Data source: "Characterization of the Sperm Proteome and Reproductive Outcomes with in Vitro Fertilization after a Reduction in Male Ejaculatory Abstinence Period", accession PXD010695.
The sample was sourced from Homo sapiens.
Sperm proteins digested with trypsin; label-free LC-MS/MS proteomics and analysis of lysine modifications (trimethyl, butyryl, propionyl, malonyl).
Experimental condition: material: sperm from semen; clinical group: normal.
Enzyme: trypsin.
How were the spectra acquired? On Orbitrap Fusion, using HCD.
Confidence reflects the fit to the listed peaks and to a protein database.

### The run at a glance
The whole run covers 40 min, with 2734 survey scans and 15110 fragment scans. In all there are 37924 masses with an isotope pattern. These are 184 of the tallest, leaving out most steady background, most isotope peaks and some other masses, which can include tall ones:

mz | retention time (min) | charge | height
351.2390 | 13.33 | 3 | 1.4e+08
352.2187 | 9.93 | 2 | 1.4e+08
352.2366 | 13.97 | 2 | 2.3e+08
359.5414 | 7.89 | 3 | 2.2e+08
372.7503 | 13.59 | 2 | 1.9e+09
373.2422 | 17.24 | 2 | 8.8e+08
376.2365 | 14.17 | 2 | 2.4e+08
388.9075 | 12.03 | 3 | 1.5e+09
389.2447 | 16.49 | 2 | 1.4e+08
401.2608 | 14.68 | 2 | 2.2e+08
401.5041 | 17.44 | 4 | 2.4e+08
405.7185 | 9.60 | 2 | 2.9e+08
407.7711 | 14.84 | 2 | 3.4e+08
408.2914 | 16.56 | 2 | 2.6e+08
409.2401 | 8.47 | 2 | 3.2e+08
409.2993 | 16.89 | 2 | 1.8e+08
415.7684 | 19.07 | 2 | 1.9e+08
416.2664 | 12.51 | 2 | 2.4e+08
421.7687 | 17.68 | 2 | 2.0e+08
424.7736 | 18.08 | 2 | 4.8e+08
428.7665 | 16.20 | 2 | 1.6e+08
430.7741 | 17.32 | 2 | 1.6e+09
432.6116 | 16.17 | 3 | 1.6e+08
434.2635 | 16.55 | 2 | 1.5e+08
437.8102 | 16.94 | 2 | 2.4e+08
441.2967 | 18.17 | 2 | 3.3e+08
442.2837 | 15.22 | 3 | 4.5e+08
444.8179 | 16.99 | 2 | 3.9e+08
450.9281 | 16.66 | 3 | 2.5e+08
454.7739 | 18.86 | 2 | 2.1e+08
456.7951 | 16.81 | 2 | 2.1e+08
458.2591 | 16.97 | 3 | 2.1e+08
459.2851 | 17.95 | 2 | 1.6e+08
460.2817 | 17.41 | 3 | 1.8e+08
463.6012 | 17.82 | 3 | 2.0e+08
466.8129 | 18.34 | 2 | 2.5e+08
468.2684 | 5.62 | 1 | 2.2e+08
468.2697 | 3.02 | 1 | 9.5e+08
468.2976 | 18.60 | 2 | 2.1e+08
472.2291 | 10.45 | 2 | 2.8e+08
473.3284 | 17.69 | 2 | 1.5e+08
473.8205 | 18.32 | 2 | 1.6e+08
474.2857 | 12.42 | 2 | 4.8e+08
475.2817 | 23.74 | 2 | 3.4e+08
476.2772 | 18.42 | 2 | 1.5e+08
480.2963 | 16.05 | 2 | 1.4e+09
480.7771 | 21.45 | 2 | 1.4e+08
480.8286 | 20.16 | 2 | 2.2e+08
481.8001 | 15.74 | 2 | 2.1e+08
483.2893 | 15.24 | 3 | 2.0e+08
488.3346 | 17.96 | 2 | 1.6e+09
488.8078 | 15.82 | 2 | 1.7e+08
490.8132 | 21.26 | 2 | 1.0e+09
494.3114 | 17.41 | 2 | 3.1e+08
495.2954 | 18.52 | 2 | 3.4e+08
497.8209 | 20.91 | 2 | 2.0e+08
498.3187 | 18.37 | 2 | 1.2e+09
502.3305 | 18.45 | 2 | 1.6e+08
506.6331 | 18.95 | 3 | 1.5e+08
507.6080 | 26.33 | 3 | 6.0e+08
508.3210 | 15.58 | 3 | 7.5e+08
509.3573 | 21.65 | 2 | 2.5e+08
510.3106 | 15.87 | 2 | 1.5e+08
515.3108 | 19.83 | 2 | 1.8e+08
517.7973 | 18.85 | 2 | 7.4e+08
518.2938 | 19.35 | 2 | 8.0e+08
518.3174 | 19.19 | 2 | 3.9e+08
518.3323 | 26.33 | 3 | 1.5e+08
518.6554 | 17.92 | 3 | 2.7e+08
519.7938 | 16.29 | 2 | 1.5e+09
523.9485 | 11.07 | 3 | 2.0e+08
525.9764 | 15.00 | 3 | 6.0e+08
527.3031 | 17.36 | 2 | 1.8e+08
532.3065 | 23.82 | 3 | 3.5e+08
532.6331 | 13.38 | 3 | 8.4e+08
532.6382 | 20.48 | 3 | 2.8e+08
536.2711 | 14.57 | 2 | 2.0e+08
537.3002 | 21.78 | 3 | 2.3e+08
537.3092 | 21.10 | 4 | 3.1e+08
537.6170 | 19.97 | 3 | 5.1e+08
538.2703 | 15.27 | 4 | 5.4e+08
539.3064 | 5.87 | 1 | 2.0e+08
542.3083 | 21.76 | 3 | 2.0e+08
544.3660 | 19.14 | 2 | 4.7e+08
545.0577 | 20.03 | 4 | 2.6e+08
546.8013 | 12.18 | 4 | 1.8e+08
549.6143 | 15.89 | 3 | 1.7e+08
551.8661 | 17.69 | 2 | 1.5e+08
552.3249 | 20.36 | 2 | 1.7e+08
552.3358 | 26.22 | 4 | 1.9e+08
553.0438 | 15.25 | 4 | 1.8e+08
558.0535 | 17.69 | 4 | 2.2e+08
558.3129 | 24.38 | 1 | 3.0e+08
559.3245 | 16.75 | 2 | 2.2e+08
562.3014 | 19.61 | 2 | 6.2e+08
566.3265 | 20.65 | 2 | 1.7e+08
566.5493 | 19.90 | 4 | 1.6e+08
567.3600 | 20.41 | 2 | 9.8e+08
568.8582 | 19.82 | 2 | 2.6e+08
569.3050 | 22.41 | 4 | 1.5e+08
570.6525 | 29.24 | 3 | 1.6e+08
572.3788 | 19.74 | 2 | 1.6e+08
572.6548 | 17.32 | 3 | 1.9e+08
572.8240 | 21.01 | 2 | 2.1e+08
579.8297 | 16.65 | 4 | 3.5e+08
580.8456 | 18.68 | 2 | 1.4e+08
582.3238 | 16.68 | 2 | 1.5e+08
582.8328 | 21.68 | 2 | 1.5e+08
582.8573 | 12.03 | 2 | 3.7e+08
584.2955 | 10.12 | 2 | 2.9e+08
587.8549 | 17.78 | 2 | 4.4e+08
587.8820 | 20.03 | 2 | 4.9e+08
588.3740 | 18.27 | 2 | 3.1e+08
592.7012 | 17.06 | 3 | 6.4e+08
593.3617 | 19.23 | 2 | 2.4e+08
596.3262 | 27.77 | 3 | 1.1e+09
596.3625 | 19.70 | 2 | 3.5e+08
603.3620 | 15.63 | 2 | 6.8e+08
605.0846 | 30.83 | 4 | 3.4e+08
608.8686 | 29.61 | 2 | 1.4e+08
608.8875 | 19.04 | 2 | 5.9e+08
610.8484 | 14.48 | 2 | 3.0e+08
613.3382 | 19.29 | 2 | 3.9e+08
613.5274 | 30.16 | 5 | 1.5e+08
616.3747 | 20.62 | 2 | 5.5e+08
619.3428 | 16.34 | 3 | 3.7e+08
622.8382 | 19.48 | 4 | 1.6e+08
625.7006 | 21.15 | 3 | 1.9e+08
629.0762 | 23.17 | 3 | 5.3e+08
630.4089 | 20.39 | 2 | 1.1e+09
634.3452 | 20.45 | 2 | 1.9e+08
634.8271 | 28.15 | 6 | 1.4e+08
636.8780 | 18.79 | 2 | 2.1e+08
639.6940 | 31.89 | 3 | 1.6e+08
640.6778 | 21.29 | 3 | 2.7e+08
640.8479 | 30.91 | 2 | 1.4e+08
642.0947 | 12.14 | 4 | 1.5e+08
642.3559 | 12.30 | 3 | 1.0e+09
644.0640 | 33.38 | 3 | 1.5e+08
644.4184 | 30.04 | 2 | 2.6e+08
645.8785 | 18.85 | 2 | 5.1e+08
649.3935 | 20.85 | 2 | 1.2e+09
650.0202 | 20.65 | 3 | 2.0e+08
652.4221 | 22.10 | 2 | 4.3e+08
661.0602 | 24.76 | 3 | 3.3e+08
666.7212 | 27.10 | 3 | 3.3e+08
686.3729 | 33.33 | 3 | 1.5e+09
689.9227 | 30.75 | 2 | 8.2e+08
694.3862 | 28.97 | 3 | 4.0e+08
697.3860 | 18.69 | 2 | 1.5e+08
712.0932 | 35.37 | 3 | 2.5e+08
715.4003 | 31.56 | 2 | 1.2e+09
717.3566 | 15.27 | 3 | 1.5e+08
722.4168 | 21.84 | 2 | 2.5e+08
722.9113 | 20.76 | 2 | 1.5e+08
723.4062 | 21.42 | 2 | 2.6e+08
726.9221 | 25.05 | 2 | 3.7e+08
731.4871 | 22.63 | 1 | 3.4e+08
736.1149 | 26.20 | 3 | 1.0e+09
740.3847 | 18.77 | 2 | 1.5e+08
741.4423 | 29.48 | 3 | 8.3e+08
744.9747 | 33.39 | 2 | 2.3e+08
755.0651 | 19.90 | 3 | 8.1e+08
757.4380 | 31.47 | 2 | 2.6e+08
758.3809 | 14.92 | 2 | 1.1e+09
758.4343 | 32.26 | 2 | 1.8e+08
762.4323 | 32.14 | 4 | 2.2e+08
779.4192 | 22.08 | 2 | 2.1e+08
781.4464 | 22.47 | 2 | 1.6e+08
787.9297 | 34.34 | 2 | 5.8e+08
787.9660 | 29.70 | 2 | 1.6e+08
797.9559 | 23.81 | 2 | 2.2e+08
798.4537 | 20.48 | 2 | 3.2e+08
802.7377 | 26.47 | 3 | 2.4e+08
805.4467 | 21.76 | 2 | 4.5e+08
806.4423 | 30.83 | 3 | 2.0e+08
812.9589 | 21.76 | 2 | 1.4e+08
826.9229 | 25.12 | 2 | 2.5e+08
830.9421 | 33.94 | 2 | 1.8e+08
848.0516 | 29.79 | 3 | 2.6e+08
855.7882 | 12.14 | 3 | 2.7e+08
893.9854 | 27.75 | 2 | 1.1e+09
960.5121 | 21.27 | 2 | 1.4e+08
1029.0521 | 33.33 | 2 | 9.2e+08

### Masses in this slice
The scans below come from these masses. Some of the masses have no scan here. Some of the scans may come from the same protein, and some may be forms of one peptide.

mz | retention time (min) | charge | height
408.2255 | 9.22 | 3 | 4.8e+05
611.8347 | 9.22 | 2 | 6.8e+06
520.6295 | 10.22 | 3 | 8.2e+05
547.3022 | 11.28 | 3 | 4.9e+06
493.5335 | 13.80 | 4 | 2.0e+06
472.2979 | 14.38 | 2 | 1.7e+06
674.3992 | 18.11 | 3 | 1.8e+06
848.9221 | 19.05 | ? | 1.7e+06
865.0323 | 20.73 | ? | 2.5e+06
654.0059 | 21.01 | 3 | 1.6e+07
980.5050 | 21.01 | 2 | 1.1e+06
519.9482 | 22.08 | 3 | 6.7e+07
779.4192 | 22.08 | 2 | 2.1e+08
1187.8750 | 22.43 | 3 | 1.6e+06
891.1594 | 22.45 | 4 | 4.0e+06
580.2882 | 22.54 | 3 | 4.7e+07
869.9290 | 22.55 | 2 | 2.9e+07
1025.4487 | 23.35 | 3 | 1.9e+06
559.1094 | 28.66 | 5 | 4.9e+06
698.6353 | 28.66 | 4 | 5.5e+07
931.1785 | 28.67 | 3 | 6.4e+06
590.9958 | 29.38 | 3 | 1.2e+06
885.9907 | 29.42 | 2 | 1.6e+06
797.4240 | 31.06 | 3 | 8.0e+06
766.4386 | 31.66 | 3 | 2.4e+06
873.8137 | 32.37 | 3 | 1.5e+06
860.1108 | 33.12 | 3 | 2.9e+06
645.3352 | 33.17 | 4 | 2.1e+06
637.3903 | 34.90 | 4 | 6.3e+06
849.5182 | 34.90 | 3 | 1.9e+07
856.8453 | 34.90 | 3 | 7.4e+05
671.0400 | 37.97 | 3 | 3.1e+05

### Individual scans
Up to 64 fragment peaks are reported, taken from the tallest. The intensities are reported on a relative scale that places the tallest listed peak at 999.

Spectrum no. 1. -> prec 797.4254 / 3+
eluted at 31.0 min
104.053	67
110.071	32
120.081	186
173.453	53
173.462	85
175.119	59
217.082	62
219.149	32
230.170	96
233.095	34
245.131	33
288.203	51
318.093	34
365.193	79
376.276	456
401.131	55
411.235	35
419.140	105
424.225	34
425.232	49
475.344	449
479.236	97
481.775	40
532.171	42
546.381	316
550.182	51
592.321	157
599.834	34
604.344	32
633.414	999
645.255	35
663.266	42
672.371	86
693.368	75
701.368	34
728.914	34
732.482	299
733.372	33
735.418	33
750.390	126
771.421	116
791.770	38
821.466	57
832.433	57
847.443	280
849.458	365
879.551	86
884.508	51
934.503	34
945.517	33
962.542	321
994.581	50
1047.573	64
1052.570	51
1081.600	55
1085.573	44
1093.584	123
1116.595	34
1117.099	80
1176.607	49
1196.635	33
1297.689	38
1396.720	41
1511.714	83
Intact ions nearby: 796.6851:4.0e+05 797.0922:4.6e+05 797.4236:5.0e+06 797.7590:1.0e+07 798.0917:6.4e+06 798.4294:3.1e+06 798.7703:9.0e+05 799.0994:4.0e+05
Annotation: 633.414 y4, 376.276 y1, 475.344 y2, 849.458 b8, 962.542 b9, 546.381 y3, 732.482 y5, 120.081 imm(F), 592.321 b5, 750.390 b7, 1093.584 b10, 419.140 internal TDSD, 479.236 b4, 230.170 tag ion, 879.551 y6, 1511.714 b14, 365.193 b3, 693.368 b6, 104.053 imm(M), 217.082 internal TD, 821.466 a8, 832.433 b8-NH3, 1081.600 y8, 994.581 y7, 425.232 b8(2+), 481.775 b9(2+), 1297.689 y10, 318.093 internal DSD, 233.095 internal MT, 245.131 internal LM, 1196.635 y9, 945.517 b9-NH3, 110.071 imm(H)
Possible identities:
#1 NLHNITGVLMTDSDFVSAVK[+229.1629]: confident, 99%

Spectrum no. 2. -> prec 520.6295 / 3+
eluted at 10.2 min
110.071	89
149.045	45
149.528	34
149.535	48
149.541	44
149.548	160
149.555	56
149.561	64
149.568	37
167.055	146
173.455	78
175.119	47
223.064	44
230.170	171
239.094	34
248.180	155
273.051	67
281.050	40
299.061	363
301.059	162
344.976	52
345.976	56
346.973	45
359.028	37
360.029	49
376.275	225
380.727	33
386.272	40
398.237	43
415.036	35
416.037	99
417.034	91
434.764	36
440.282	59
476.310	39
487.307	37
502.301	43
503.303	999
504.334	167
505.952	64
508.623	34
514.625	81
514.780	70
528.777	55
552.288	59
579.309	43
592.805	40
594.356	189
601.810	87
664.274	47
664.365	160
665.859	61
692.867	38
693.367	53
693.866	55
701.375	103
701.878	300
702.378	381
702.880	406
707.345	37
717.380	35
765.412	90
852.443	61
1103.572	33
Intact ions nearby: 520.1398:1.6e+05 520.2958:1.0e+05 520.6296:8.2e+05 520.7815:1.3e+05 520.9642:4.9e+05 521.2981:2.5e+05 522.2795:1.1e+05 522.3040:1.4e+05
Annotation: 376.275 y1, 594.356 b4-NH3, 230.170 tag ion, 504.334 y2, 664.365 y3, 765.412 y4, 514.625 precursor-H2O(3+), 852.443 y5, 552.288 y8(2+), 440.282 b2-NH3, 528.777 b8(2+), 398.237 b6(2+), 386.272 b1, 592.805 b9(2+), 487.307 y2-NH3, 1103.572 y8
Possible identities:
#1 [+229.1629]-RAPGPSTC[+57.0215]QK[+229.1629]: confident, 99%

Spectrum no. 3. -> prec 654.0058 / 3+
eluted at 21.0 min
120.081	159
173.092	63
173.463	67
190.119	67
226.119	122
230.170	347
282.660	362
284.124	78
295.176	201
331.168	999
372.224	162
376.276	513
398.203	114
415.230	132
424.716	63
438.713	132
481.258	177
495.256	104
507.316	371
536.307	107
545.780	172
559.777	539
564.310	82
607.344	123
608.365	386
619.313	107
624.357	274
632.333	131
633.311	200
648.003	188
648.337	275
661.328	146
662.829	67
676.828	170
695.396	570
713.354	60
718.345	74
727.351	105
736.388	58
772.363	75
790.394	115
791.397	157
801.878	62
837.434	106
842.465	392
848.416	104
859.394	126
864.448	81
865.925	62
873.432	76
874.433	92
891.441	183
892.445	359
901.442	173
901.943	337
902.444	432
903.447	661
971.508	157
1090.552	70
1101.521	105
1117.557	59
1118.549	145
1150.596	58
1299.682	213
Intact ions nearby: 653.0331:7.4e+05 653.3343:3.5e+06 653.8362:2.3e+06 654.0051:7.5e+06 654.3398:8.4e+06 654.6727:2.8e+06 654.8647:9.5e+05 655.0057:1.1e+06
Annotation: 331.168 b3(2+), 695.396 y4, 559.777 b7(2+), 376.276 y1, 842.465 y5, 608.365 y3, 507.316 y2, 230.170 tag ion, 648.337 precursor-NH3(3+), 1299.682 y9, 633.311 b8(2+), 648.003 precursor-H2O(3+), 676.828 b9(2+), 120.081 imm(F), 971.508 y6, 661.328 b3, 1118.549 b7, 438.713 b5(2+), 859.394 b5-NH3, 727.351 b10(2+), 1101.521 b7-NH3, 495.256 b6(2+), 772.363 b4-NH3, 718.345 b10-H2O(2+), 1090.552 a7
Possible identities:
#1 [+229.1629]-C[+57.0215]RN[+0.9840]QSLEFSTMK[+229.1629]: confident, 99%

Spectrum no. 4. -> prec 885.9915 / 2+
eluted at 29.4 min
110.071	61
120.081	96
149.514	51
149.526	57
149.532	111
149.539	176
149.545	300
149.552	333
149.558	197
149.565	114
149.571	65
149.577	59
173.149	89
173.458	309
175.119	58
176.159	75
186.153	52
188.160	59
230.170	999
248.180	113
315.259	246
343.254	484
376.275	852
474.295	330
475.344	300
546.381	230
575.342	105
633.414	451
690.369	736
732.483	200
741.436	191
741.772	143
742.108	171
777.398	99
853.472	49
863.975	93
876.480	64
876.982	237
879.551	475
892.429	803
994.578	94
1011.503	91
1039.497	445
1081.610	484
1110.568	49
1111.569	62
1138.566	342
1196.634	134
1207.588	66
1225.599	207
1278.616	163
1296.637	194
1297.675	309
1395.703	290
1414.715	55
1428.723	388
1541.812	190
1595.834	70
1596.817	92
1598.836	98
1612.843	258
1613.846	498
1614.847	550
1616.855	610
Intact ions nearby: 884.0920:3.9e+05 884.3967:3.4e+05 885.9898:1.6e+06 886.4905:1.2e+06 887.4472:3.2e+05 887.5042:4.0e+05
Compared with scan 1, this peptide measures about 619.29 Da lighter. Recurring here: scan 1's y3, y4, y5, y6, y7, y8, y9 and y10. Shifted by that mass: scan 1's b9 to 343.254 (b1 here), b10 to 474.295 (b2 here), b14 to 892.429 (b6 here).
Annotation: 230.170 tag ion, 376.275 y1, 892.429 b6, 690.369 b4, 343.254 b1, 1081.610 y8, 879.551 y6, 633.414 y4, 1039.497 b7, 1428.723 y11, 1138.566 b8, 474.295 b2, 1297.675 y10, 475.344 y2, 1395.703 b11, 315.259 a1, 876.982 precursor-H2O(2+), 546.381 y3, 1225.599 b9, 732.483 y5, 1296.637 b10, 1278.616 b10-H2O, 1196.634 y9, 575.342 b3, 777.398 b5, 120.081 imm(F), 994.578 y7, 1011.503 a7, 1207.588 b9-H2O, 1111.569 a8 13C, 1110.568 a8
Possible identities:
#1 [+229.1629]-LMTDSDFVSAVK[+229.1629]: confident, 99%

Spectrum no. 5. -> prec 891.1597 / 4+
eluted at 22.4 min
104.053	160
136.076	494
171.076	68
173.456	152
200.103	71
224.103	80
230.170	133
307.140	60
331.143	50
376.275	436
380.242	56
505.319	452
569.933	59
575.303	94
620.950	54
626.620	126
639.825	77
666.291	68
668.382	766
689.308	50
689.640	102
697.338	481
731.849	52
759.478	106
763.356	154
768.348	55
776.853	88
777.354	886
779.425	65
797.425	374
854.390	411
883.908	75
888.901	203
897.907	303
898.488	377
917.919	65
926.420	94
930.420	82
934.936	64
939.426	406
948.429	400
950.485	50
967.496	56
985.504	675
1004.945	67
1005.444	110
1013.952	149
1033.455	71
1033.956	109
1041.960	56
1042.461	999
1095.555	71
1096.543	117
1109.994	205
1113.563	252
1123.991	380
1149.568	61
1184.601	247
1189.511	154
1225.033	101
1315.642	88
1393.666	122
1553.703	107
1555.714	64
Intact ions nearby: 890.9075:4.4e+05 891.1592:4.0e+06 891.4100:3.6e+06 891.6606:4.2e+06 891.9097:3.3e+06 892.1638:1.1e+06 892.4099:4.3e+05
Annotation: 1042.461 b15(2+), 777.354 b9(2+), 668.382 y3, 985.504 y6, 136.076 imm(Y), 697.338 b8(2+), 505.319 y2, 376.275 y1, 854.390 b11(2+), 939.426 b13-H2O(2+), 948.429 b13(2+), 1123.991 b16(2+), 797.425 y4, 897.907 b12(2+), 1113.563 y7, 1184.601 y8, 888.901 b12-H2O(2+), 104.053 imm(M), 1189.511 b17(2+), 1013.952 b14(2+), 230.170 tag ion, 1393.666 b8, 1096.543 y7-NH3, 1005.444 b14-NH3(2+), 1033.956 b15-NH3(2+), 1553.703 b9, 759.478 b3, 1225.033 b18(2+), 575.303 b6(2+), 1315.642 y9, 639.825 b7(2+), 1033.455 b15-H2O(2+), 200.103 internal AQ, 1095.555 y7-H2O, 967.496 y6-H2O, 380.242 b3(2+), 768.348 b9-H2O(2+), 331.143 internal MAQ
Possible identities:
#1 [+229.1629]-GK[+229.1629]DTC[+57.0215]EEDC[+57.0215]PGSTMGYMAQSTQ[+0.9840]YEK[+229.1629]: confident, 99%

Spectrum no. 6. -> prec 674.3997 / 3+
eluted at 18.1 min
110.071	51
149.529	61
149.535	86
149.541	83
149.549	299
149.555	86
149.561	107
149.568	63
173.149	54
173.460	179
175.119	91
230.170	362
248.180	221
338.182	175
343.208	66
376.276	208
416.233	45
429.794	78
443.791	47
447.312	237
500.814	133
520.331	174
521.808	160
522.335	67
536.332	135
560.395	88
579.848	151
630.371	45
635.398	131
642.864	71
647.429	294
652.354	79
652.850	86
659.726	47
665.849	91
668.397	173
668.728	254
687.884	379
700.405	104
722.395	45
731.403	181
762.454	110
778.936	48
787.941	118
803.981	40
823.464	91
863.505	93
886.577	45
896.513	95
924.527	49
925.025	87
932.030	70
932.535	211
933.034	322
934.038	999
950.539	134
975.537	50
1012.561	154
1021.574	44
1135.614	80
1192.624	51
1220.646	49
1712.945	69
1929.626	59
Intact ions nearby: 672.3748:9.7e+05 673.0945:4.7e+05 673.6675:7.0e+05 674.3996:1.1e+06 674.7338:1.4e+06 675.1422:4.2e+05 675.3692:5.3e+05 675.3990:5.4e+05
Annotation: 687.884 b9(2+), 230.170 tag ion, 647.429 y4, 668.728 precursor-NH3(3+), 447.312 y2, 932.535 y7-H2O, 376.276 y1, 731.403 b10(2+), 668.397 precursor-H2O(3+), 579.848 b7(2+), 536.332 b6(2+), 950.539 y7, 500.814 b5(2+), 787.941 b11(2+), 762.454 y5, 863.505 y6, 823.464 b12(2+), 560.395 y3, 1135.614 y9, 778.936 b11-H2O(2+), 443.791 b4(2+), 630.371 b8(2+), 886.577 b4, 722.395 b10-H2O(2+), 416.233 b2, 1021.574 y8
Possible identities:
#1 [+229.1629]-GEK[+229.1629]INASTDSLAK[+229.1629]: confident, 99%

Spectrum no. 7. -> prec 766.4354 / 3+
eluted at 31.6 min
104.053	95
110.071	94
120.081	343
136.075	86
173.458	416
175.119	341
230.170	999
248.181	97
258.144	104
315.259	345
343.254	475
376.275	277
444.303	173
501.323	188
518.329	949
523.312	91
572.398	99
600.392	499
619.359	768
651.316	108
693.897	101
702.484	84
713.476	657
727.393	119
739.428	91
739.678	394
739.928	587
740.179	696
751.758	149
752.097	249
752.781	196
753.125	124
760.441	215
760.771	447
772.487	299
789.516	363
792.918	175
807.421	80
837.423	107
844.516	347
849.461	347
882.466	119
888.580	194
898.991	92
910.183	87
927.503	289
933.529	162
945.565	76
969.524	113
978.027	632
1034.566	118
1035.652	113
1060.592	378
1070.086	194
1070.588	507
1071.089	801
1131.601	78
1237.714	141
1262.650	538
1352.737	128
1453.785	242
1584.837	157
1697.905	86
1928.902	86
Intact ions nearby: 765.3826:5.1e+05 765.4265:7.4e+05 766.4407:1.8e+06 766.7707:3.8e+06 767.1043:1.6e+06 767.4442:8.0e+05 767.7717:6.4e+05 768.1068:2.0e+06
Annotation: 230.170 tag ion, 518.329 y7(2+), 619.359 y9(2+), 713.476 b5, 978.027 y16(2+), 1262.650 b10, 600.392 b4, 343.254 b1, 1060.592 b8, 789.516 y5, 849.461 y13(2+), 844.516 b6, 315.259 a1, 120.081 imm(F), 175.119 y1, 772.487 y5-NH3, 927.503 y15(2+), 1453.785 y11, 888.580 y6, 501.323 b3, 792.918 y12(2+), 444.303 b2, 1584.837 y12, 1237.714 y9, 1352.737 y10, 727.393 y11(2+), 1035.652 y7, 258.144 internal TGV, 572.398 a4, 104.053 imm(M), 898.991 y14(2+), 1697.905 y13, 702.484 y4, 945.565 b7
Possible identities:
#1 [+229.1629]-ITGVLMTDSDFVSAVK[+229.1629]R: confident, 99%

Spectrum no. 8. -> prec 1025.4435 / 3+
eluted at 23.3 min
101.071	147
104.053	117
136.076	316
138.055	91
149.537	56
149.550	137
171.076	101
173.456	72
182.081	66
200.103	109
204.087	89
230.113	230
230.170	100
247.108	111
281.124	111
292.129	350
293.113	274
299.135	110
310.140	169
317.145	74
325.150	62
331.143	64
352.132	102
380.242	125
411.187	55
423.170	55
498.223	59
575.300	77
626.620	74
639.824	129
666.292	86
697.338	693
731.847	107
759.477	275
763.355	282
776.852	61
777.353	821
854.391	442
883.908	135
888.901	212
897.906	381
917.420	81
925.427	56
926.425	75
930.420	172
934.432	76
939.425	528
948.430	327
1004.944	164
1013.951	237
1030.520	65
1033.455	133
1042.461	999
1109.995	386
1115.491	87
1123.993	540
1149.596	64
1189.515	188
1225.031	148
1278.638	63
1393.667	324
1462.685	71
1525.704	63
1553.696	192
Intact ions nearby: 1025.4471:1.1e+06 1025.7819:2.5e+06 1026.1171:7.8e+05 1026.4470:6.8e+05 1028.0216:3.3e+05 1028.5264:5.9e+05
Against scan 5, the neutral mass is about 487.30 Da lighter. Recurring here: scan 5's b11(2+), b12(2+), b13(2+), b14(2+), b15(2+), b16(2+), b17(2+) and b18(2+).
Annotation: 1042.461 b15(2+), 777.353 b9(2+), 697.338 b8(2+), 1123.993 b16(2+), 939.425 b13-H2O(2+), 854.391 b11(2+), 897.906 b12(2+), 292.129 y2-H2O, 948.430 b13(2+), 1393.667 b8, 136.076 imm(Y), 759.477 b3, 293.113 y2-NH3, 1013.951 b14(2+), 230.113 internal TQ, 888.901 b12-H2O(2+), 1553.696 b9, 1189.515 b17(2+), 310.140 y2, 1004.944 b14-H2O(2+), 1225.031 b18(2+), 101.071 imm(Q), 1033.455 b15-H2O(2+), 639.824 b7(2+), 380.242 b3(2+), 104.053 imm(M), 299.135 internal QST-H2O, 200.103 internal AQ, 352.132 internal MGY, 230.170 tag ion, 575.300 b6(2+), 317.145 internal QST, 182.081 y1, 1149.596 b6, 331.143 internal MAQ, 1525.704 a9, 1278.638 b7, 498.223 y4, 423.170 internal GYMA, 411.187 y3
Possible identities:
#1 [+229.1629]-GK[+229.1629]DTC[+57.0215]EEDC[+57.0215]PGSTMGYMAQSTQY: confident, 99%

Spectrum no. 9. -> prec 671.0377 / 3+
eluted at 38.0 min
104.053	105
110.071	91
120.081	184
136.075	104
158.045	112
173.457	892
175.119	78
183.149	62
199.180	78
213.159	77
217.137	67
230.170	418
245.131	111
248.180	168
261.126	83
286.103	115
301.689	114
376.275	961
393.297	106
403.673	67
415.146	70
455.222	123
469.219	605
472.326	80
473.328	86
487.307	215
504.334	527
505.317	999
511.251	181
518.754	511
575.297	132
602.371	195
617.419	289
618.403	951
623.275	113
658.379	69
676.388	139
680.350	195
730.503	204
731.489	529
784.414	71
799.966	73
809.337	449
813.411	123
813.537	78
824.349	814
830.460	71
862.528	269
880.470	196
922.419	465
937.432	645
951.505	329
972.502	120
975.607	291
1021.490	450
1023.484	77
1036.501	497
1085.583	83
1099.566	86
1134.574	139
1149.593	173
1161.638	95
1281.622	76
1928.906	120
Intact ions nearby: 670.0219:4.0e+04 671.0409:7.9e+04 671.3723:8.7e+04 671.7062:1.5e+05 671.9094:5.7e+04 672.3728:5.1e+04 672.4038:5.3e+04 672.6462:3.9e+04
Annotation: 505.317 y2, 376.275 y1, 618.403 y3, 824.349 b5, 937.432 b6, 731.489 y4, 1036.501 b7, 230.170 tag ion, 975.607 y6, 862.528 y5, 487.307 y2-H2O, 1149.593 b8, 972.502 b7-CH4SO, 623.275 b3, 104.053 imm(M), 1085.583 b8-CH4SO
Possible identities:
#1 [+229.1629]-M[+15.9949]DMSNIVLMLIQ[+0.9840]K[+229.1629]: leaning, 65%
#2 [+229.1629]-MDM[+15.9949]SNIVLMLIQ[+0.9840]K[+229.1629]: doubtful, 30%
Localization is not certain.

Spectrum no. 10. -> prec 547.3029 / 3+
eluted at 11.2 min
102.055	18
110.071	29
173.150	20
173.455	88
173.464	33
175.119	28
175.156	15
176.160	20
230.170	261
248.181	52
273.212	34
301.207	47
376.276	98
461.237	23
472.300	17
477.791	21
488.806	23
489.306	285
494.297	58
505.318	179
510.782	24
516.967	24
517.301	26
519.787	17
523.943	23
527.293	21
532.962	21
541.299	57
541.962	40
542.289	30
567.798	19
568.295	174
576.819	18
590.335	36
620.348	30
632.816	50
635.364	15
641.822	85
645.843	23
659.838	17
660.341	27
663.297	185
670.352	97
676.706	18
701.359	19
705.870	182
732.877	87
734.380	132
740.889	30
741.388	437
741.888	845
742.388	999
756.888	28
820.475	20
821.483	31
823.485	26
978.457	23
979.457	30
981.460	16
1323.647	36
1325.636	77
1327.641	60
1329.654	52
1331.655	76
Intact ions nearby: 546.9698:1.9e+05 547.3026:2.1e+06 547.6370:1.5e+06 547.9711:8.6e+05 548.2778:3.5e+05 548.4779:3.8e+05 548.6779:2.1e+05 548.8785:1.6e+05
Annotation: 489.306 y4(2+), 230.170 tag ion, 663.297 b4, 505.318 y2, 568.295 b6(2+), 376.276 y1, 670.352 y7(2+), 541.299 precursor-H2O(3+), 632.816 b7(2+), 301.207 b1, 590.335 y6(2+), 273.212 a1, 620.348 y3, 510.782 b5(2+), 461.237 b2, 102.055 imm(E)
Possible identities:
#1 [+229.1629]-AC[+57.0215]SN[+0.9840]K[+229.1629]DEK[+229.1629]: confident, 99%

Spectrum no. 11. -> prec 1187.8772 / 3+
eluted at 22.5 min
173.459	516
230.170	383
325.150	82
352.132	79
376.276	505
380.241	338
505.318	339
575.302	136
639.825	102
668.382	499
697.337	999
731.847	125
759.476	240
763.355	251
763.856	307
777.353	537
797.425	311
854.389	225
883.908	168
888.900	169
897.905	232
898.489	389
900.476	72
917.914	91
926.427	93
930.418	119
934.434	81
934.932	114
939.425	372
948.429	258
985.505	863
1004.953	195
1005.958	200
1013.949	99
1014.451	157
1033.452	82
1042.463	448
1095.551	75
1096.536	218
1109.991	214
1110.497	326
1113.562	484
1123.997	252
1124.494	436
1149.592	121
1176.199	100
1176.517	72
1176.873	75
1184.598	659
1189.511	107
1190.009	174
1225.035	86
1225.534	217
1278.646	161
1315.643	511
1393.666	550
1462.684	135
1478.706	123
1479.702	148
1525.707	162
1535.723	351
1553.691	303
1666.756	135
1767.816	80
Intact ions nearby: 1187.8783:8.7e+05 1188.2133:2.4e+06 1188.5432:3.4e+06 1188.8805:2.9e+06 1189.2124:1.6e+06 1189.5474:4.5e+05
The same neutral mass as scan 5, in a different charge state and at about the same time. The peaks in common include scan 5's y1, y2, y3, y4, y6, y7, y8 and y9.
Annotation: 697.337 b8(2+), 985.505 y6, 1184.598 y8, 1393.666 b8, 777.353 b9(2+), 1315.643 y9, 376.276 y1, 668.382 y3, 1113.562 y7, 1042.463 b15(2+), 1124.494 b16(2+) 13C, 230.170 tag ion, 939.425 b13-H2O(2+), 1535.723 y11, 505.318 y2, 380.241 b3(2+), 797.425 y4, 1553.691 b9, 948.429 b13(2+), 1123.997 b16(2+), 759.476 b3, 897.905 b12(2+), 854.389 b11(2+), 1096.536 y7-NH3, 1225.534 b18(2+) 13C, 1190.009 b17(2+) 13C, 888.900 b12-H2O(2+), 1525.707 a9, 1278.646 b7, 1014.451 b14(2+) 13C, 1479.702 y10 13C, 575.302 b6(2+), 1666.756 y12, 1478.706 y10, 1149.592 b6, 1189.511 b17(2+), 639.825 b7(2+), 1013.949 b14(2+), 1225.035 b18(2+), 1033.452 b15-H2O(2+), 1767.816 y13, 352.132 internal MGY, 1095.551 y7-H2O
Possible identities:
#1 [+229.1629]-GK[+229.1629]DTC[+57.0215]EEDC[+57.0215]PGSTMGYMAQSTQ[+0.9840]YEK[+229.1629]: confident, 99%

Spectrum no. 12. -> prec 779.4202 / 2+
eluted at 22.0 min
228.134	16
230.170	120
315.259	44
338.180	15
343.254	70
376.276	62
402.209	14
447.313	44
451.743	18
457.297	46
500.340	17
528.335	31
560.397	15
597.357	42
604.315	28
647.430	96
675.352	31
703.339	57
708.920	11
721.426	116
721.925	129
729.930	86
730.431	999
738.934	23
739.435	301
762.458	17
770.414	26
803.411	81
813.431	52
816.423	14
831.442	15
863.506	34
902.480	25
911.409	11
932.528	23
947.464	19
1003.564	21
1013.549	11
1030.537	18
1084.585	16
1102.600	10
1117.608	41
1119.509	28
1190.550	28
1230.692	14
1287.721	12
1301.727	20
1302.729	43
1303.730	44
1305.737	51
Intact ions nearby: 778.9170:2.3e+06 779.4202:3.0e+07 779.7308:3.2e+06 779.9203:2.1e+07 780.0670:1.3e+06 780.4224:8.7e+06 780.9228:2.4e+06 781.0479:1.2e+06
Relative to scan 6, this peptide measures about 463.35 Da lighter. Shared peaks include that scan's y1, y2, y3, y4, y5 and y6.
Annotation: 730.431 precursor-H3PO4(2+), 230.170 tag ion, 647.430 y4, 343.254 b1, 376.276 y1, 813.431 b6-H3PO4, 457.297 b2, 315.259 a1, 447.313 y2, 597.357 b4-H3PO4, 1117.608 y9-H3PO4, 863.506 y6, 528.335 b3, 770.414 precursor-H2O(2+), 932.528 y7-H3PO4, 1003.564 y8-H3PO4, 500.340 a3, 762.458 y5, 1084.585 b9-H3PO4, 560.397 y3, 1013.549 b8-H3PO4, 911.409 b6
Possible identities:
#1 [+229.1629]-INAS[+79.9663]TDSLAK[+229.1629]: confident, 99%

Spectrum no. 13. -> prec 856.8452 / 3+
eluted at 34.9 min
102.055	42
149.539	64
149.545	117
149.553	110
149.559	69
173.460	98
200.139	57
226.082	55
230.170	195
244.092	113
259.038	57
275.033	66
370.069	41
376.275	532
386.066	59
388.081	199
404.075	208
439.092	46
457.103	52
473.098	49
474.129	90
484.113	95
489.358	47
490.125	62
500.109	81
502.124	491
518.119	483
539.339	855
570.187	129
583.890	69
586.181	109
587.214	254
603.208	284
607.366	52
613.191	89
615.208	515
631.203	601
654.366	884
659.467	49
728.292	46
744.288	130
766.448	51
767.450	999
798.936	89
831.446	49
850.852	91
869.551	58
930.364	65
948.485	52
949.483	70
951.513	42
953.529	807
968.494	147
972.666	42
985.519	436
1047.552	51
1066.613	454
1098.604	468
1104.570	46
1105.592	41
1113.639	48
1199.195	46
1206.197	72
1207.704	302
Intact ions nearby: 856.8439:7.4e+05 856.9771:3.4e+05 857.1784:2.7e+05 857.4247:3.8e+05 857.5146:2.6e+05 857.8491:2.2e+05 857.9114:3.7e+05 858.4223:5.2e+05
Annotation: none
Possible identities: no reliable match

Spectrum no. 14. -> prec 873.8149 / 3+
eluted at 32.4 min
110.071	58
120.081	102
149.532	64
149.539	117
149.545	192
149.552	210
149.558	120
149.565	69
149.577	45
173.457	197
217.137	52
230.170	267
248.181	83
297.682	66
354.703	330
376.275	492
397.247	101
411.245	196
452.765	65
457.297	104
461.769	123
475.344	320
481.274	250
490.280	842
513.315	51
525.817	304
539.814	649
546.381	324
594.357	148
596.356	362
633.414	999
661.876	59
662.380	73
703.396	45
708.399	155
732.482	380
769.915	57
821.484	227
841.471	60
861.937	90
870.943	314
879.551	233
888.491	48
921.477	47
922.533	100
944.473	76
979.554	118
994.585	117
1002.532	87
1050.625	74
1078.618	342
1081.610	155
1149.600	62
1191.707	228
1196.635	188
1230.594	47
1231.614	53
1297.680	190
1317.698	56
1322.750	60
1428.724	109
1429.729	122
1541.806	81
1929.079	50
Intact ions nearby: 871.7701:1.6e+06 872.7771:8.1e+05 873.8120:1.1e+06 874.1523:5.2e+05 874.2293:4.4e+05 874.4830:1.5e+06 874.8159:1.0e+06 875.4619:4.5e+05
Compared with scan 1, this peptide measures about 229.17 Da heavier. Shared peaks include scan 1's y3, y4, y5, y6, y7, y8, y9 and y10. Moved by the same mass: that scan's b3 to 594.357, b4 to 708.399, b5 to 821.484, b6 to 922.533, b7 to 979.554.
Annotation: 633.414 y4, 490.280 b7(2+), 539.814 b8(2+), 376.275 y1, 732.482 y5, 596.356 b9(2+), 1078.618 b8, 354.703 b4(2+), 546.381 y3, 475.344 y2, 870.943 b14(2+), 230.170 tag ion, 481.274 b7-H2O(2+), 879.551 y6, 1191.707 b9, 821.484 b5, 411.245 b5(2+), 1297.680 y10, 1196.635 y9, 1081.610 y8, 708.399 b4, 594.357 b3, 461.769 b6(2+), 1429.729 y11 13C, 979.554 b7, 994.585 y7, 1428.724 y11, 457.297 b2, 120.081 imm(F), 922.533 b6, 861.937 b14-H2O(2+), 1541.806 y12, 944.473 b15(2+), 1050.625 a8, 662.380 b10(2+) 13C, 297.682 b3(2+), 452.765 b6-H2O(2+), 1322.750 b10, 661.876 b10(2+), 110.071 imm(H), 769.915 b12(2+), 703.396 b11-H2O(2+)
Possible identities:
#1 [+229.1629]-NLHNITGVLMTDSDFVSAVK[+229.1629]: confident, 99%

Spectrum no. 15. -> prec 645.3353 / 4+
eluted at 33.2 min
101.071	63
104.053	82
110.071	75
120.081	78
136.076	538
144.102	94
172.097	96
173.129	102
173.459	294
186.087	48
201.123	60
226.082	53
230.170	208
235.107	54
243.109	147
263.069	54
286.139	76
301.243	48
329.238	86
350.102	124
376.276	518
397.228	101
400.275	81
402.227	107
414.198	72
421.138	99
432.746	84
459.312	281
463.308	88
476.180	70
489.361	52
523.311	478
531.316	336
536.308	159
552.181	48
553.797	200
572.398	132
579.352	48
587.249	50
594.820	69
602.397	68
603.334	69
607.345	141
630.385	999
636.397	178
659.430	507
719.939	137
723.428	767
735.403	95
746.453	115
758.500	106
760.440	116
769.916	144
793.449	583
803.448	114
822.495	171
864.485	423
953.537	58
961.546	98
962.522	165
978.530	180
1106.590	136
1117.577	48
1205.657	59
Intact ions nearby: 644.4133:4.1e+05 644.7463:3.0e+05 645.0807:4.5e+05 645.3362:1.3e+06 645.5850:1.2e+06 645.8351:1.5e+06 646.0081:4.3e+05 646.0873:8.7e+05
Annotation: 630.385 b4, 723.428 y4, 793.449 b5, 136.076 imm(Y), 376.276 y1, 659.430 y4-CH4SO, 523.311 y2, 864.485 b6, 531.316 b3, 459.312 y2-CH4SO, 230.170 tag ion, 978.530 b7, 636.397 y3, 822.495 y5, 243.109 internal NQ, 1106.590 b8, 572.398 y3-CH4SO, 350.102 internal SDM[+15.9949], 758.500 y5-CH4SO, 173.129 internal SL-CO, 421.138 internal ASDM[+15.9949], 104.053 imm(M), 400.275 b2, 101.071 imm(Q), 201.123 internal SL, 1205.657 b9, 953.537 y6, 235.107 internal YA, 263.069 internal DM[+15.9949], 186.087 internal AN
Possible identities:
#1 [+229.1629]-GLMVYANQVASDM[+15.9949]MVSLM[+15.9949]K[+229.1629]: fairly confident, 85%
#2 [+229.1629]-GLMVYANQVASDMM[+15.9949]VSLM[+15.9949]K[+229.1629]: doubtful, 10%
Localization is not certain.

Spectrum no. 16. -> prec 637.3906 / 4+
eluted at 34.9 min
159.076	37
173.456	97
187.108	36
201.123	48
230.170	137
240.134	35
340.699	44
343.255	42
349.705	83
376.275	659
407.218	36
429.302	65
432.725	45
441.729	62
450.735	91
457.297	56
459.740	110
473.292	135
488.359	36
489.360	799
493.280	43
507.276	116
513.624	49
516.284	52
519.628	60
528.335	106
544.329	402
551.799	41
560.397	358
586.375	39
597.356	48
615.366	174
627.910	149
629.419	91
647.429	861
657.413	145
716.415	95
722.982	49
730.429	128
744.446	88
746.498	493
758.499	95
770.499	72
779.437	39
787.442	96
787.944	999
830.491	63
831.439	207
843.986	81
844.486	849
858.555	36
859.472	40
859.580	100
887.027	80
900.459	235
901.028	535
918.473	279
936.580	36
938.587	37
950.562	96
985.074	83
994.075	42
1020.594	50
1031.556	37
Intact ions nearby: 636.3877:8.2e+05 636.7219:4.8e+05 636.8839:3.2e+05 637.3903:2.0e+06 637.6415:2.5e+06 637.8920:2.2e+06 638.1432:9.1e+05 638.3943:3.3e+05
Against scan 12, this peptide measures about 988.71 Da heavier. The peaks in common include scan 12's b1, b2, b3 and y1.
Annotation: 787.944 b11(2+), 647.429 y4, 844.486 b12(2+), 489.360 y2, 376.275 y1, 901.028 b13(2+), 746.498 y5, 544.329 internal AK[+229.1629]D, 560.397 y3, 918.473 b7, 900.459 b7-H2O, 831.439 b6, 615.366 b4, 657.413 internal LAK[+229.1629]D, 230.170 tag ion, 473.292 internal K[+229.1629]D, 730.429 b10(2+), 528.335 b3, 859.580 y6, 950.562 b14(2+), 716.415 b5, 758.499 y10(2+), 629.419 y4-H2O, 985.074 b15-H2O(2+), 429.302 a2, 457.297 b2, 1020.594 b16-H2O(2+), 722.982 y9(2+), 597.356 b4-H2O, 201.123 internal SL, 343.255 b1, 994.075 b15(2+), 586.375 internal K[+229.1629]DL, 779.437 b11-NH3(2+), 1031.556 b8, 159.076 internal AS, 858.555 y12(2+), 187.108 internal VS
Possible identities:
#1 [+229.1629]-INASTDSLAK[+229.1629]DLIVSALK[+229.1629]: confident, 99%

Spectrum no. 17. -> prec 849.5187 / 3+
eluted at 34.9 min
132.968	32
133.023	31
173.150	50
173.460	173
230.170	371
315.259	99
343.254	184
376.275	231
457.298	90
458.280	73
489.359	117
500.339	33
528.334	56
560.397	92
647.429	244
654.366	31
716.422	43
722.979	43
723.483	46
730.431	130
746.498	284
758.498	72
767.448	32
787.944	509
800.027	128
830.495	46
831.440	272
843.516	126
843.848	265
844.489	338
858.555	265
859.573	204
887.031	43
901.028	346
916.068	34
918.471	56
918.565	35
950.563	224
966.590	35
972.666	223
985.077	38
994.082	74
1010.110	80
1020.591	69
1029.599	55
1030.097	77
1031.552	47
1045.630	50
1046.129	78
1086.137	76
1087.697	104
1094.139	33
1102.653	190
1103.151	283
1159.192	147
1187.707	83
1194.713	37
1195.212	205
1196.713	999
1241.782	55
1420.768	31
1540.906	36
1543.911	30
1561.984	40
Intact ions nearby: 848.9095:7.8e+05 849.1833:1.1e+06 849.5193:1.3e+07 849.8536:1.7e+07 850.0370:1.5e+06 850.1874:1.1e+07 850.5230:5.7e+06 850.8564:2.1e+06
Same neutral mass as scan 16, at another charge and at about the same time. Recurring here: scan 16's y1, y2, y3, y4, y5, y9(2+), y10(2+) and y12(2+).
Annotation: 787.944 b11(2+), 230.170 tag ion, 901.028 b13(2+), 844.489 b12(2+), 746.498 y5, 1103.151 y17(2+) 13C, 831.440 b6, 858.555 y12(2+), 843.848 precursor-NH3(3+), 647.429 y4, 376.275 y1, 950.563 b14(2+), 972.666 y7, 1102.653 y17(2+), 343.254 b1, 730.431 b10(2+), 843.516 precursor-H2O(3+), 489.359 y2, 1087.697 y8, 315.259 a1, 560.397 y3, 457.298 b2, 1010.110 y15(2+), 1046.129 y16(2+) 13C, 1030.097 b16(2+) 13C, 1086.137 b17(2+), 994.082 b15(2+), 758.498 y10(2+), 1020.591 b16-H2O(2+), 918.471 b7, 528.334 b3, 1029.599 b16(2+), 1045.630 y16(2+), 1031.552 b8, 723.483 y9(2+) 13C, 722.979 y9(2+), 985.077 b15-H2O(2+), 966.590 y14(2+), 916.068 y13(2+), 500.339 a3, 1094.139 y17-NH3(2+)
Possible identities:
#1 [+229.1629]-INASTDSLAK[+229.1629]DLIVSALK[+229.1629]: confident, 99%

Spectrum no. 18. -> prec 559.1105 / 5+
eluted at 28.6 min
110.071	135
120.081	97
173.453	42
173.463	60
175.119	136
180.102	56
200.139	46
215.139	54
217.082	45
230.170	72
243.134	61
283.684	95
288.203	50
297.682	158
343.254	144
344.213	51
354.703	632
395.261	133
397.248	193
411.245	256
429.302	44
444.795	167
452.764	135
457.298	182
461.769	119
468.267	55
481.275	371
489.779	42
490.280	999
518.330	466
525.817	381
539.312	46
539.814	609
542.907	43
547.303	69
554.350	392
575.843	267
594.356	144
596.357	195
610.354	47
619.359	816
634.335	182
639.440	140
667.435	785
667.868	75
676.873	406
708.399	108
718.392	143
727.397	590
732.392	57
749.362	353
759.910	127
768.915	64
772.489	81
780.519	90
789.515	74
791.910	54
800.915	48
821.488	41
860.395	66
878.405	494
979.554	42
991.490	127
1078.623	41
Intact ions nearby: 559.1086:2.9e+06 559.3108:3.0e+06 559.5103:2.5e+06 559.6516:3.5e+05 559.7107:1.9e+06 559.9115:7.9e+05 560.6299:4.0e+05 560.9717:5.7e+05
Compared with scan 14, this peptide measures about 172.09 Da heavier. Recurring here: that scan's b5, b5(2+), b6(2+), b7, b7(2+), b8, b8(2+) and b9(2+).
Annotation: 490.280 b7(2+), 619.359 y9(2+), 354.703 b4(2+), 539.814 b8(2+), 727.397 y11(2+), 518.330 y7(2+), 676.873 y10(2+), 481.275 b7-H2O(2+), 575.843 y8(2+), 411.245 b5(2+), 596.357 b9(2+), 457.298 b2, 444.795 y6(2+), 297.682 b3(2+), 594.356 b3, 718.392 y11-H2O(2+), 175.119 y1, 110.071 imm(H), 452.764 b6-H2O(2+), 395.261 y5(2+), 461.769 b6(2+), 708.399 b4, 120.081 imm(F), 772.489 y5-NH3, 667.868 y10-H2O(2+), 789.515 y5, 230.170 tag ion, 768.915 y12-CH4SO(2+), 791.910 y12-H2O(2+), 215.139 internal IT, 344.213 b1, 800.915 y12(2+), 610.354 y9-H2O(2+), 217.082 internal TD, 429.302 a2, 979.554 b7, 1078.623 b8, 821.488 b5
Possible identities:
#1 [+229.1629]-NLHNITGVLM[+15.9949]TDSDFVSAVK[+229.1629]R: confident, 99%

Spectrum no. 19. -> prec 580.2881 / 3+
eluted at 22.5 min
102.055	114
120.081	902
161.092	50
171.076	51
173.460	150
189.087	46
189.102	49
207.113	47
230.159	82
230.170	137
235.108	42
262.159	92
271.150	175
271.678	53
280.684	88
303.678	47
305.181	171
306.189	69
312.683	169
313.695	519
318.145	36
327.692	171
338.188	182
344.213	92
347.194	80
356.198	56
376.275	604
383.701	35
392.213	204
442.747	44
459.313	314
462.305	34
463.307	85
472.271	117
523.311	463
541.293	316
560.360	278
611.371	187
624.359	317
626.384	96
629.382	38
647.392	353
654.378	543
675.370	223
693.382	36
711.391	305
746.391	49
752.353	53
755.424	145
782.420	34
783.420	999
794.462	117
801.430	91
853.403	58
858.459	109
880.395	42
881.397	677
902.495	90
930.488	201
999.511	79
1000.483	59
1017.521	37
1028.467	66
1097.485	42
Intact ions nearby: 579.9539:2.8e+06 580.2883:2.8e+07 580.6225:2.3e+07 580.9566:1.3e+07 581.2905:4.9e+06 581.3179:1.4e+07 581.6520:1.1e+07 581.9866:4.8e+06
Annotation: 783.420 b5-H3PO4, 120.081 imm(F), 881.397 b5, 376.275 y1, 654.378 b4-H3PO4, 523.311 y2, 647.392 y4-CH4SO, 624.359 y3, 541.293 b3-H3PO4, 459.313 y2-CH4SO, 711.391 y4, 560.360 y3-CH4SO, 930.488 b6-H3PO4, 312.683 y3(2+), 230.170 tag ion, 472.271 b2, 794.462 y5-CH4SO, 102.055 imm(E), 858.459 y5, 344.213 b1, 262.159 y2(2+), 280.684 y3-CH4SO(2+), 230.159 y2-CH4SO(2+), 347.194 y4-H2O(2+), 1028.467 b6, 853.403 a5, 356.198 y4(2+), 752.353 b4, 171.076 internal ST-H2O, 161.092 internal ST-CO, 207.113 internal FS-CO, 303.678 y3-H2O(2+), 189.087 internal ST, 235.108 internal FS, 1097.485 b7-H2O, 1017.521 b7-H3PO4, 693.382 y4-H2O
Possible identities:
#1 [+229.1629]-NQS[+79.9663]LEFSTM[+15.9949]K[+229.1629]: confident, 99%

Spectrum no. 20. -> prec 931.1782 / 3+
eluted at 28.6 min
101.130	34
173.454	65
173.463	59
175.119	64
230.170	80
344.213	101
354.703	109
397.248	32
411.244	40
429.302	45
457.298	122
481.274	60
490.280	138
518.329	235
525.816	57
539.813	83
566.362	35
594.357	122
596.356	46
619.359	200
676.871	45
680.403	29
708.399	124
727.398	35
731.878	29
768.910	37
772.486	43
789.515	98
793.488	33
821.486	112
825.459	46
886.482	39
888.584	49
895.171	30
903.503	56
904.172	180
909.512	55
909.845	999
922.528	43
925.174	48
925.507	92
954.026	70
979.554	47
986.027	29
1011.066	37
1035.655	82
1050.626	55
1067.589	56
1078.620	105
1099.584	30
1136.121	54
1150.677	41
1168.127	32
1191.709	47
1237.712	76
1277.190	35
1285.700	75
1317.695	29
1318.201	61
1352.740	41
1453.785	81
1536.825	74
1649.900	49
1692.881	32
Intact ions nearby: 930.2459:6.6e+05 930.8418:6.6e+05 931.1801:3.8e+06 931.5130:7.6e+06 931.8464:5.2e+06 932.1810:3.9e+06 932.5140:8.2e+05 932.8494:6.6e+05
The same neutral mass as scan 18, at another charge and at about the same time. Shared peaks include that scan's b8(2+), b9(2+), y1, y5, y7(2+), y9(2+), y10(2+) and y11(2+).
Annotation: 909.845 precursor-CH4SO(3+), 518.329 y7(2+), 619.359 y9(2+), 490.280 b7(2+), 708.399 b4, 457.298 b2, 594.357 b3, 821.486 b5, 354.703 b4(2+), 1078.620 b8, 344.213 b1, 789.515 y5, 925.507 precursor-NH3(3+), 539.813 b8(2+), 1035.655 y7, 1453.785 y11, 230.170 tag ion, 1237.712 y9, 1536.825 y12-CH4SO, 954.026 y16-CH4SO(2+), 175.119 y1, 481.274 b7-H2O(2+), 1067.589 y18-CH4SO(2+), 1050.626 a8, 1136.121 y19-CH4SO(2+), 888.584 y6, 1649.900 y13-CH4SO, 925.174 precursor-H2O(3+), 1191.709 b9, 979.554 b7, 596.356 b9(2+), 429.302 a2, 676.871 y10(2+), 772.486 y5-NH3, 922.528 b6, 1352.740 y10, 1150.677 y8, 411.244 b5(2+), 768.910 b12-H2O(2+), 566.362 a3, 727.398 y11(2+), 793.488 a5, 1168.127 y19(2+), 1692.881 b14-CH4SO, 1099.584 y18(2+), 986.027 y16(2+), 680.403 a4
Possible identities:
#1 [+229.1629]-NLHNITGVLM[+15.9949]TDSDFVSAVK[+229.1629]R: confident, 99%

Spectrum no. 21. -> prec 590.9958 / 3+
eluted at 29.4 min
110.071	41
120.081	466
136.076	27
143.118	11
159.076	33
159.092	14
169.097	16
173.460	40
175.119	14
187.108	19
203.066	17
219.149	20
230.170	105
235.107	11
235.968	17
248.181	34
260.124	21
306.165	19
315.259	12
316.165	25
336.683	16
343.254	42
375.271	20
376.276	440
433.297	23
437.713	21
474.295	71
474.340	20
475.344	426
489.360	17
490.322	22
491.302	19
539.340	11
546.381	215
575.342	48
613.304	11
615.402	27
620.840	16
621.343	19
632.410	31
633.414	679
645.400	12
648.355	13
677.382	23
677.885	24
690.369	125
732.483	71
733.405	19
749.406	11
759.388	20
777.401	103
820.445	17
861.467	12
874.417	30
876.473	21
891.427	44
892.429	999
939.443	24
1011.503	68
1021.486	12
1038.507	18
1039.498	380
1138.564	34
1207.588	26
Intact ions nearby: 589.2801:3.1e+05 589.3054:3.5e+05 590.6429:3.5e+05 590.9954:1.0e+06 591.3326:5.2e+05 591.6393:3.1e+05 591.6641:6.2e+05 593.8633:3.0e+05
Same neutral mass as scan 4, at another charge and at about the same time. Shared peaks include scan 4's b6, b7, b8, y1, y2, y3, y4 and y5.
Annotation: 892.429 b6, 633.414 y4, 120.081 imm(F), 376.276 y1, 475.344 y2, 1039.498 b7, 546.381 y3, 690.369 b4, 230.170 tag ion, 777.401 b5, 732.483 y5, 474.295 b2, 1011.503 a7, 575.342 b3, 343.254 b1, 1138.564 b8, 159.076 internal SA, 874.417 b6-H2O, 615.402 y4-H2O, 1207.588 b9-H2O, 759.388 b5-H2O, 187.108 internal VS, 203.066 internal DS, 169.097 internal VS-H2O, 1021.486 b7-H2O, 315.259 a1, 749.406 a5
Possible identities:
#1 [+229.1629]-LMTDSDFVSAVK[+229.1629]: confident, 99%

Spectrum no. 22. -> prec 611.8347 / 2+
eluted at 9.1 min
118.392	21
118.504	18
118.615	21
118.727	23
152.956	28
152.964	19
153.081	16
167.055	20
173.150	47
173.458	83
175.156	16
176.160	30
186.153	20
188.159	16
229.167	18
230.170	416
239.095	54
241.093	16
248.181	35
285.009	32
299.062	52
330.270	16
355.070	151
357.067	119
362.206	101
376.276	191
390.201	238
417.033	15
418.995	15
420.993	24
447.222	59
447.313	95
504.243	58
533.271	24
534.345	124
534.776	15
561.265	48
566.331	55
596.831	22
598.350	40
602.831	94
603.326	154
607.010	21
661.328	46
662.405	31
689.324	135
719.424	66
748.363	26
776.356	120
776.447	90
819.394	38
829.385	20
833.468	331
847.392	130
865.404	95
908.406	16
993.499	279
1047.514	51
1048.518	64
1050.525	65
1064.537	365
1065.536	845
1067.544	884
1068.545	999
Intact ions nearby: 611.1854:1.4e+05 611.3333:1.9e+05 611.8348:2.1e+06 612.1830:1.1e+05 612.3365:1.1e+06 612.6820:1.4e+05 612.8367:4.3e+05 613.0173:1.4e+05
Annotation: 230.170 tag ion, 833.468 y7, 390.201 b1, 376.276 y1, 603.326 precursor-NH3(2+), 689.324 b5, 847.392 b7, 534.345 y3, 776.356 b6, 362.206 a1, 447.313 y2, 602.831 precursor-H2O(2+), 776.447 y6, 719.424 y5, 447.222 b2, 504.243 b3, 561.265 b4, 661.328 a5, 819.394 a7, 662.405 y4, 748.363 a6, 533.271 a4, 829.385 b7-H2O
Possible identities:
#1 [+229.1629]-C[+57.0215]GGGQSAK[+229.1629]: confident, 99%

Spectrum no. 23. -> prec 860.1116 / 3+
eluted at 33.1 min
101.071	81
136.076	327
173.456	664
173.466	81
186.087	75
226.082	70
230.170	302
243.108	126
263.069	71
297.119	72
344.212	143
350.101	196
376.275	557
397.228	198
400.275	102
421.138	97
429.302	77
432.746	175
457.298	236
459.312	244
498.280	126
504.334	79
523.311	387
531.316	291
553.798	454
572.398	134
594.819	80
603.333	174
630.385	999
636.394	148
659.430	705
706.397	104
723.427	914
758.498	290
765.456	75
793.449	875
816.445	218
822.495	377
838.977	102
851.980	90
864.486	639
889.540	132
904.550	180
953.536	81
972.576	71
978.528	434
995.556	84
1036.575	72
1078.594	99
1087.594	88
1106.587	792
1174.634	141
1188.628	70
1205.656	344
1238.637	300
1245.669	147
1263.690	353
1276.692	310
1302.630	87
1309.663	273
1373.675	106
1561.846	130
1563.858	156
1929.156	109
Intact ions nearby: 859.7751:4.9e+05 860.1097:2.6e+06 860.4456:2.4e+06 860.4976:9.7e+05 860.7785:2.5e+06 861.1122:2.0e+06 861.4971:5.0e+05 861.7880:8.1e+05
Same neutral mass as scan 15, at another charge and at about the same time. Shared peaks include that scan's b8, b9, y1, y2, y3, y4, y5 and y6.
Annotation: 630.385 b4, 723.427 y4, 793.449 b5, 1106.587 b8, 659.430 y4-CH4SO, 864.486 b6, 376.275 y1, 978.528 b7, 523.311 y2, 822.495 y5, 1205.656 b9, 136.076 imm(Y), 1276.692 b10, 230.170 tag ion, 1238.637 y9-CH4SO, 531.316 b3, 758.498 y5-CH4SO, 1309.663 y10-CH4SO, 459.312 y2-CH4SO, 350.101 internal SDM[+15.9949], 636.394 y3, 572.398 y3-CH4SO, 889.540 y6-CH4SO, 243.108 internal NQ, 1373.675 y10, 706.397 y4-NH3, 400.275 b2, 1078.594 a8, 421.138 internal ASDM[+15.9949], 1302.630 y9, 953.536 y6, 101.071 imm(Q), 765.456 a5, 186.087 internal AN, 1036.575 y7-CH4SO, 263.069 internal DM[+15.9949], 1188.628 b9-NH3
Possible identities:
#1 [+229.1629]-GLMVYANQVASDM[+15.9949]MVSLM[+15.9949]K[+229.1629]: fairly confident, 95%

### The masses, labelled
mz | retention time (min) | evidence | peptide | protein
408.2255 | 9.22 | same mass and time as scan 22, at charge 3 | [+229.1629]-C[+57.0215]GGGQSAK[+229.1629] | AKAP4
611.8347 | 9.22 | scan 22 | [+229.1629]-C[+57.0215]GGGQSAK[+229.1629] | AKAP4
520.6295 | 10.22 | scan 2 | [+229.1629]-RAPGPSTC[+57.0215]QK[+229.1629] | AKAP4
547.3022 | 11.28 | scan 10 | [+229.1629]-AC[+57.0215]SN[+0.9840]K[+229.1629]DEK[+229.1629] | AKAP4
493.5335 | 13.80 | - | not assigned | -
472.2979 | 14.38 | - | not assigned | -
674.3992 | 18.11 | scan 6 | [+229.1629]-GEK[+229.1629]INASTDSLAK[+229.1629] | AKAP4
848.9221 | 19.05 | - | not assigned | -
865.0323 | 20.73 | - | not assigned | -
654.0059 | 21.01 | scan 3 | [+229.1629]-C[+57.0215]RN[+0.9840]QSLEFSTMK[+229.1629] | AKAP4
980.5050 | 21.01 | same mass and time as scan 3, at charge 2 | [+229.1629]-C[+57.0215]RN[+0.9840]QSLEFSTMK[+229.1629] | AKAP4
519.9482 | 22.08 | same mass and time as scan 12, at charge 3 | [+229.1629]-INAS[+79.9663]TDSLAK[+229.1629] | AKAP4
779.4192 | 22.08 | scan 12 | [+229.1629]-INAS[+79.9663]TDSLAK[+229.1629] | AKAP4
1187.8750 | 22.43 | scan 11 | [+229.1629]-GK[+229.1629]DTC[+57.0215]EEDC[+57.0215]PGSTMGYMAQSTQ[+0.9840]YEK[+229.1629] | AKAP4
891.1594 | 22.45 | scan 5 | [+229.1629]-GK[+229.1629]DTC[+57.0215]EEDC[+57.0215]PGSTMGYMAQSTQ[+0.9840]YEK[+229.1629] | AKAP4
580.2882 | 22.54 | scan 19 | [+229.1629]-NQS[+79.9663]LEFSTM[+15.9949]K[+229.1629] | AKAP4
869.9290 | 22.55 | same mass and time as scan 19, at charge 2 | [+229.1629]-NQS[+79.9663]LEFSTM[+15.9949]K[+229.1629] | AKAP4
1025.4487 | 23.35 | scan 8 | [+229.1629]-GK[+229.1629]DTC[+57.0215]EEDC[+57.0215]PGSTMGYMAQSTQY | AKAP4
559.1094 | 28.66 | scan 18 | [+229.1629]-NLHNITGVLM[+15.9949]TDSDFVSAVK[+229.1629]R | AKAP4
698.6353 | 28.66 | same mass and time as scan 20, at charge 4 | [+229.1629]-NLHNITGVLM[+15.9949]TDSDFVSAVK[+229.1629]R | AKAP4
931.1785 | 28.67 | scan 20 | [+229.1629]-NLHNITGVLM[+15.9949]TDSDFVSAVK[+229.1629]R | AKAP4
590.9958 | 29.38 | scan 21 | [+229.1629]-LMTDSDFVSAVK[+229.1629] | AKAP4
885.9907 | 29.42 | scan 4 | [+229.1629]-LMTDSDFVSAVK[+229.1629] | AKAP4
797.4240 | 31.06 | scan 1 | NLHNITGVLMTDSDFVSAVK[+229.1629] | AKAP4
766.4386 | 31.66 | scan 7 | [+229.1629]-ITGVLMTDSDFVSAVK[+229.1629]R | AKAP4
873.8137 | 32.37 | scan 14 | [+229.1629]-NLHNITGVLMTDSDFVSAVK[+229.1629] | AKAP4
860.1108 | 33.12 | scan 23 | [+229.1629]-GLMVYANQVASDM[+15.9949]MVSLM[+15.9949]K[+229.1629] | AKAP4
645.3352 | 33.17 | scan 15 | [+229.1629]-GLMVYANQVASDM[+15.9949]MVSLM[+15.9949]K[+229.1629] (site uncertain) | AKAP4
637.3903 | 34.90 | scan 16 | [+229.1629]-INASTDSLAK[+229.1629]DLIVSALK[+229.1629] | AKAP4
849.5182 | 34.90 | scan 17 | [+229.1629]-INASTDSLAK[+229.1629]DLIVSALK[+229.1629] | AKAP4
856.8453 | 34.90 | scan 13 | not assigned | -
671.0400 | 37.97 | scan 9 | [+229.1629]-M[+15.9949]DMSNIVLMLIQ[+0.9840]K[+229.1629] (site uncertain) | AKAP4

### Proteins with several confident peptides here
- Scans 1, 2, 3, 4, 5, 6, 7, 8, 9, 10, 11, 12, 14, 15, 16, 17, 18, 19, 20, 21, 22 and 23: 16 peptides of A-kinase anchor protein 4 (AKAP4, Q5JQC9). These scans cover residues 332-350, 389-409, 460-471, 522-550, 562-594, 605-614 and 624-636 of its 854 residues.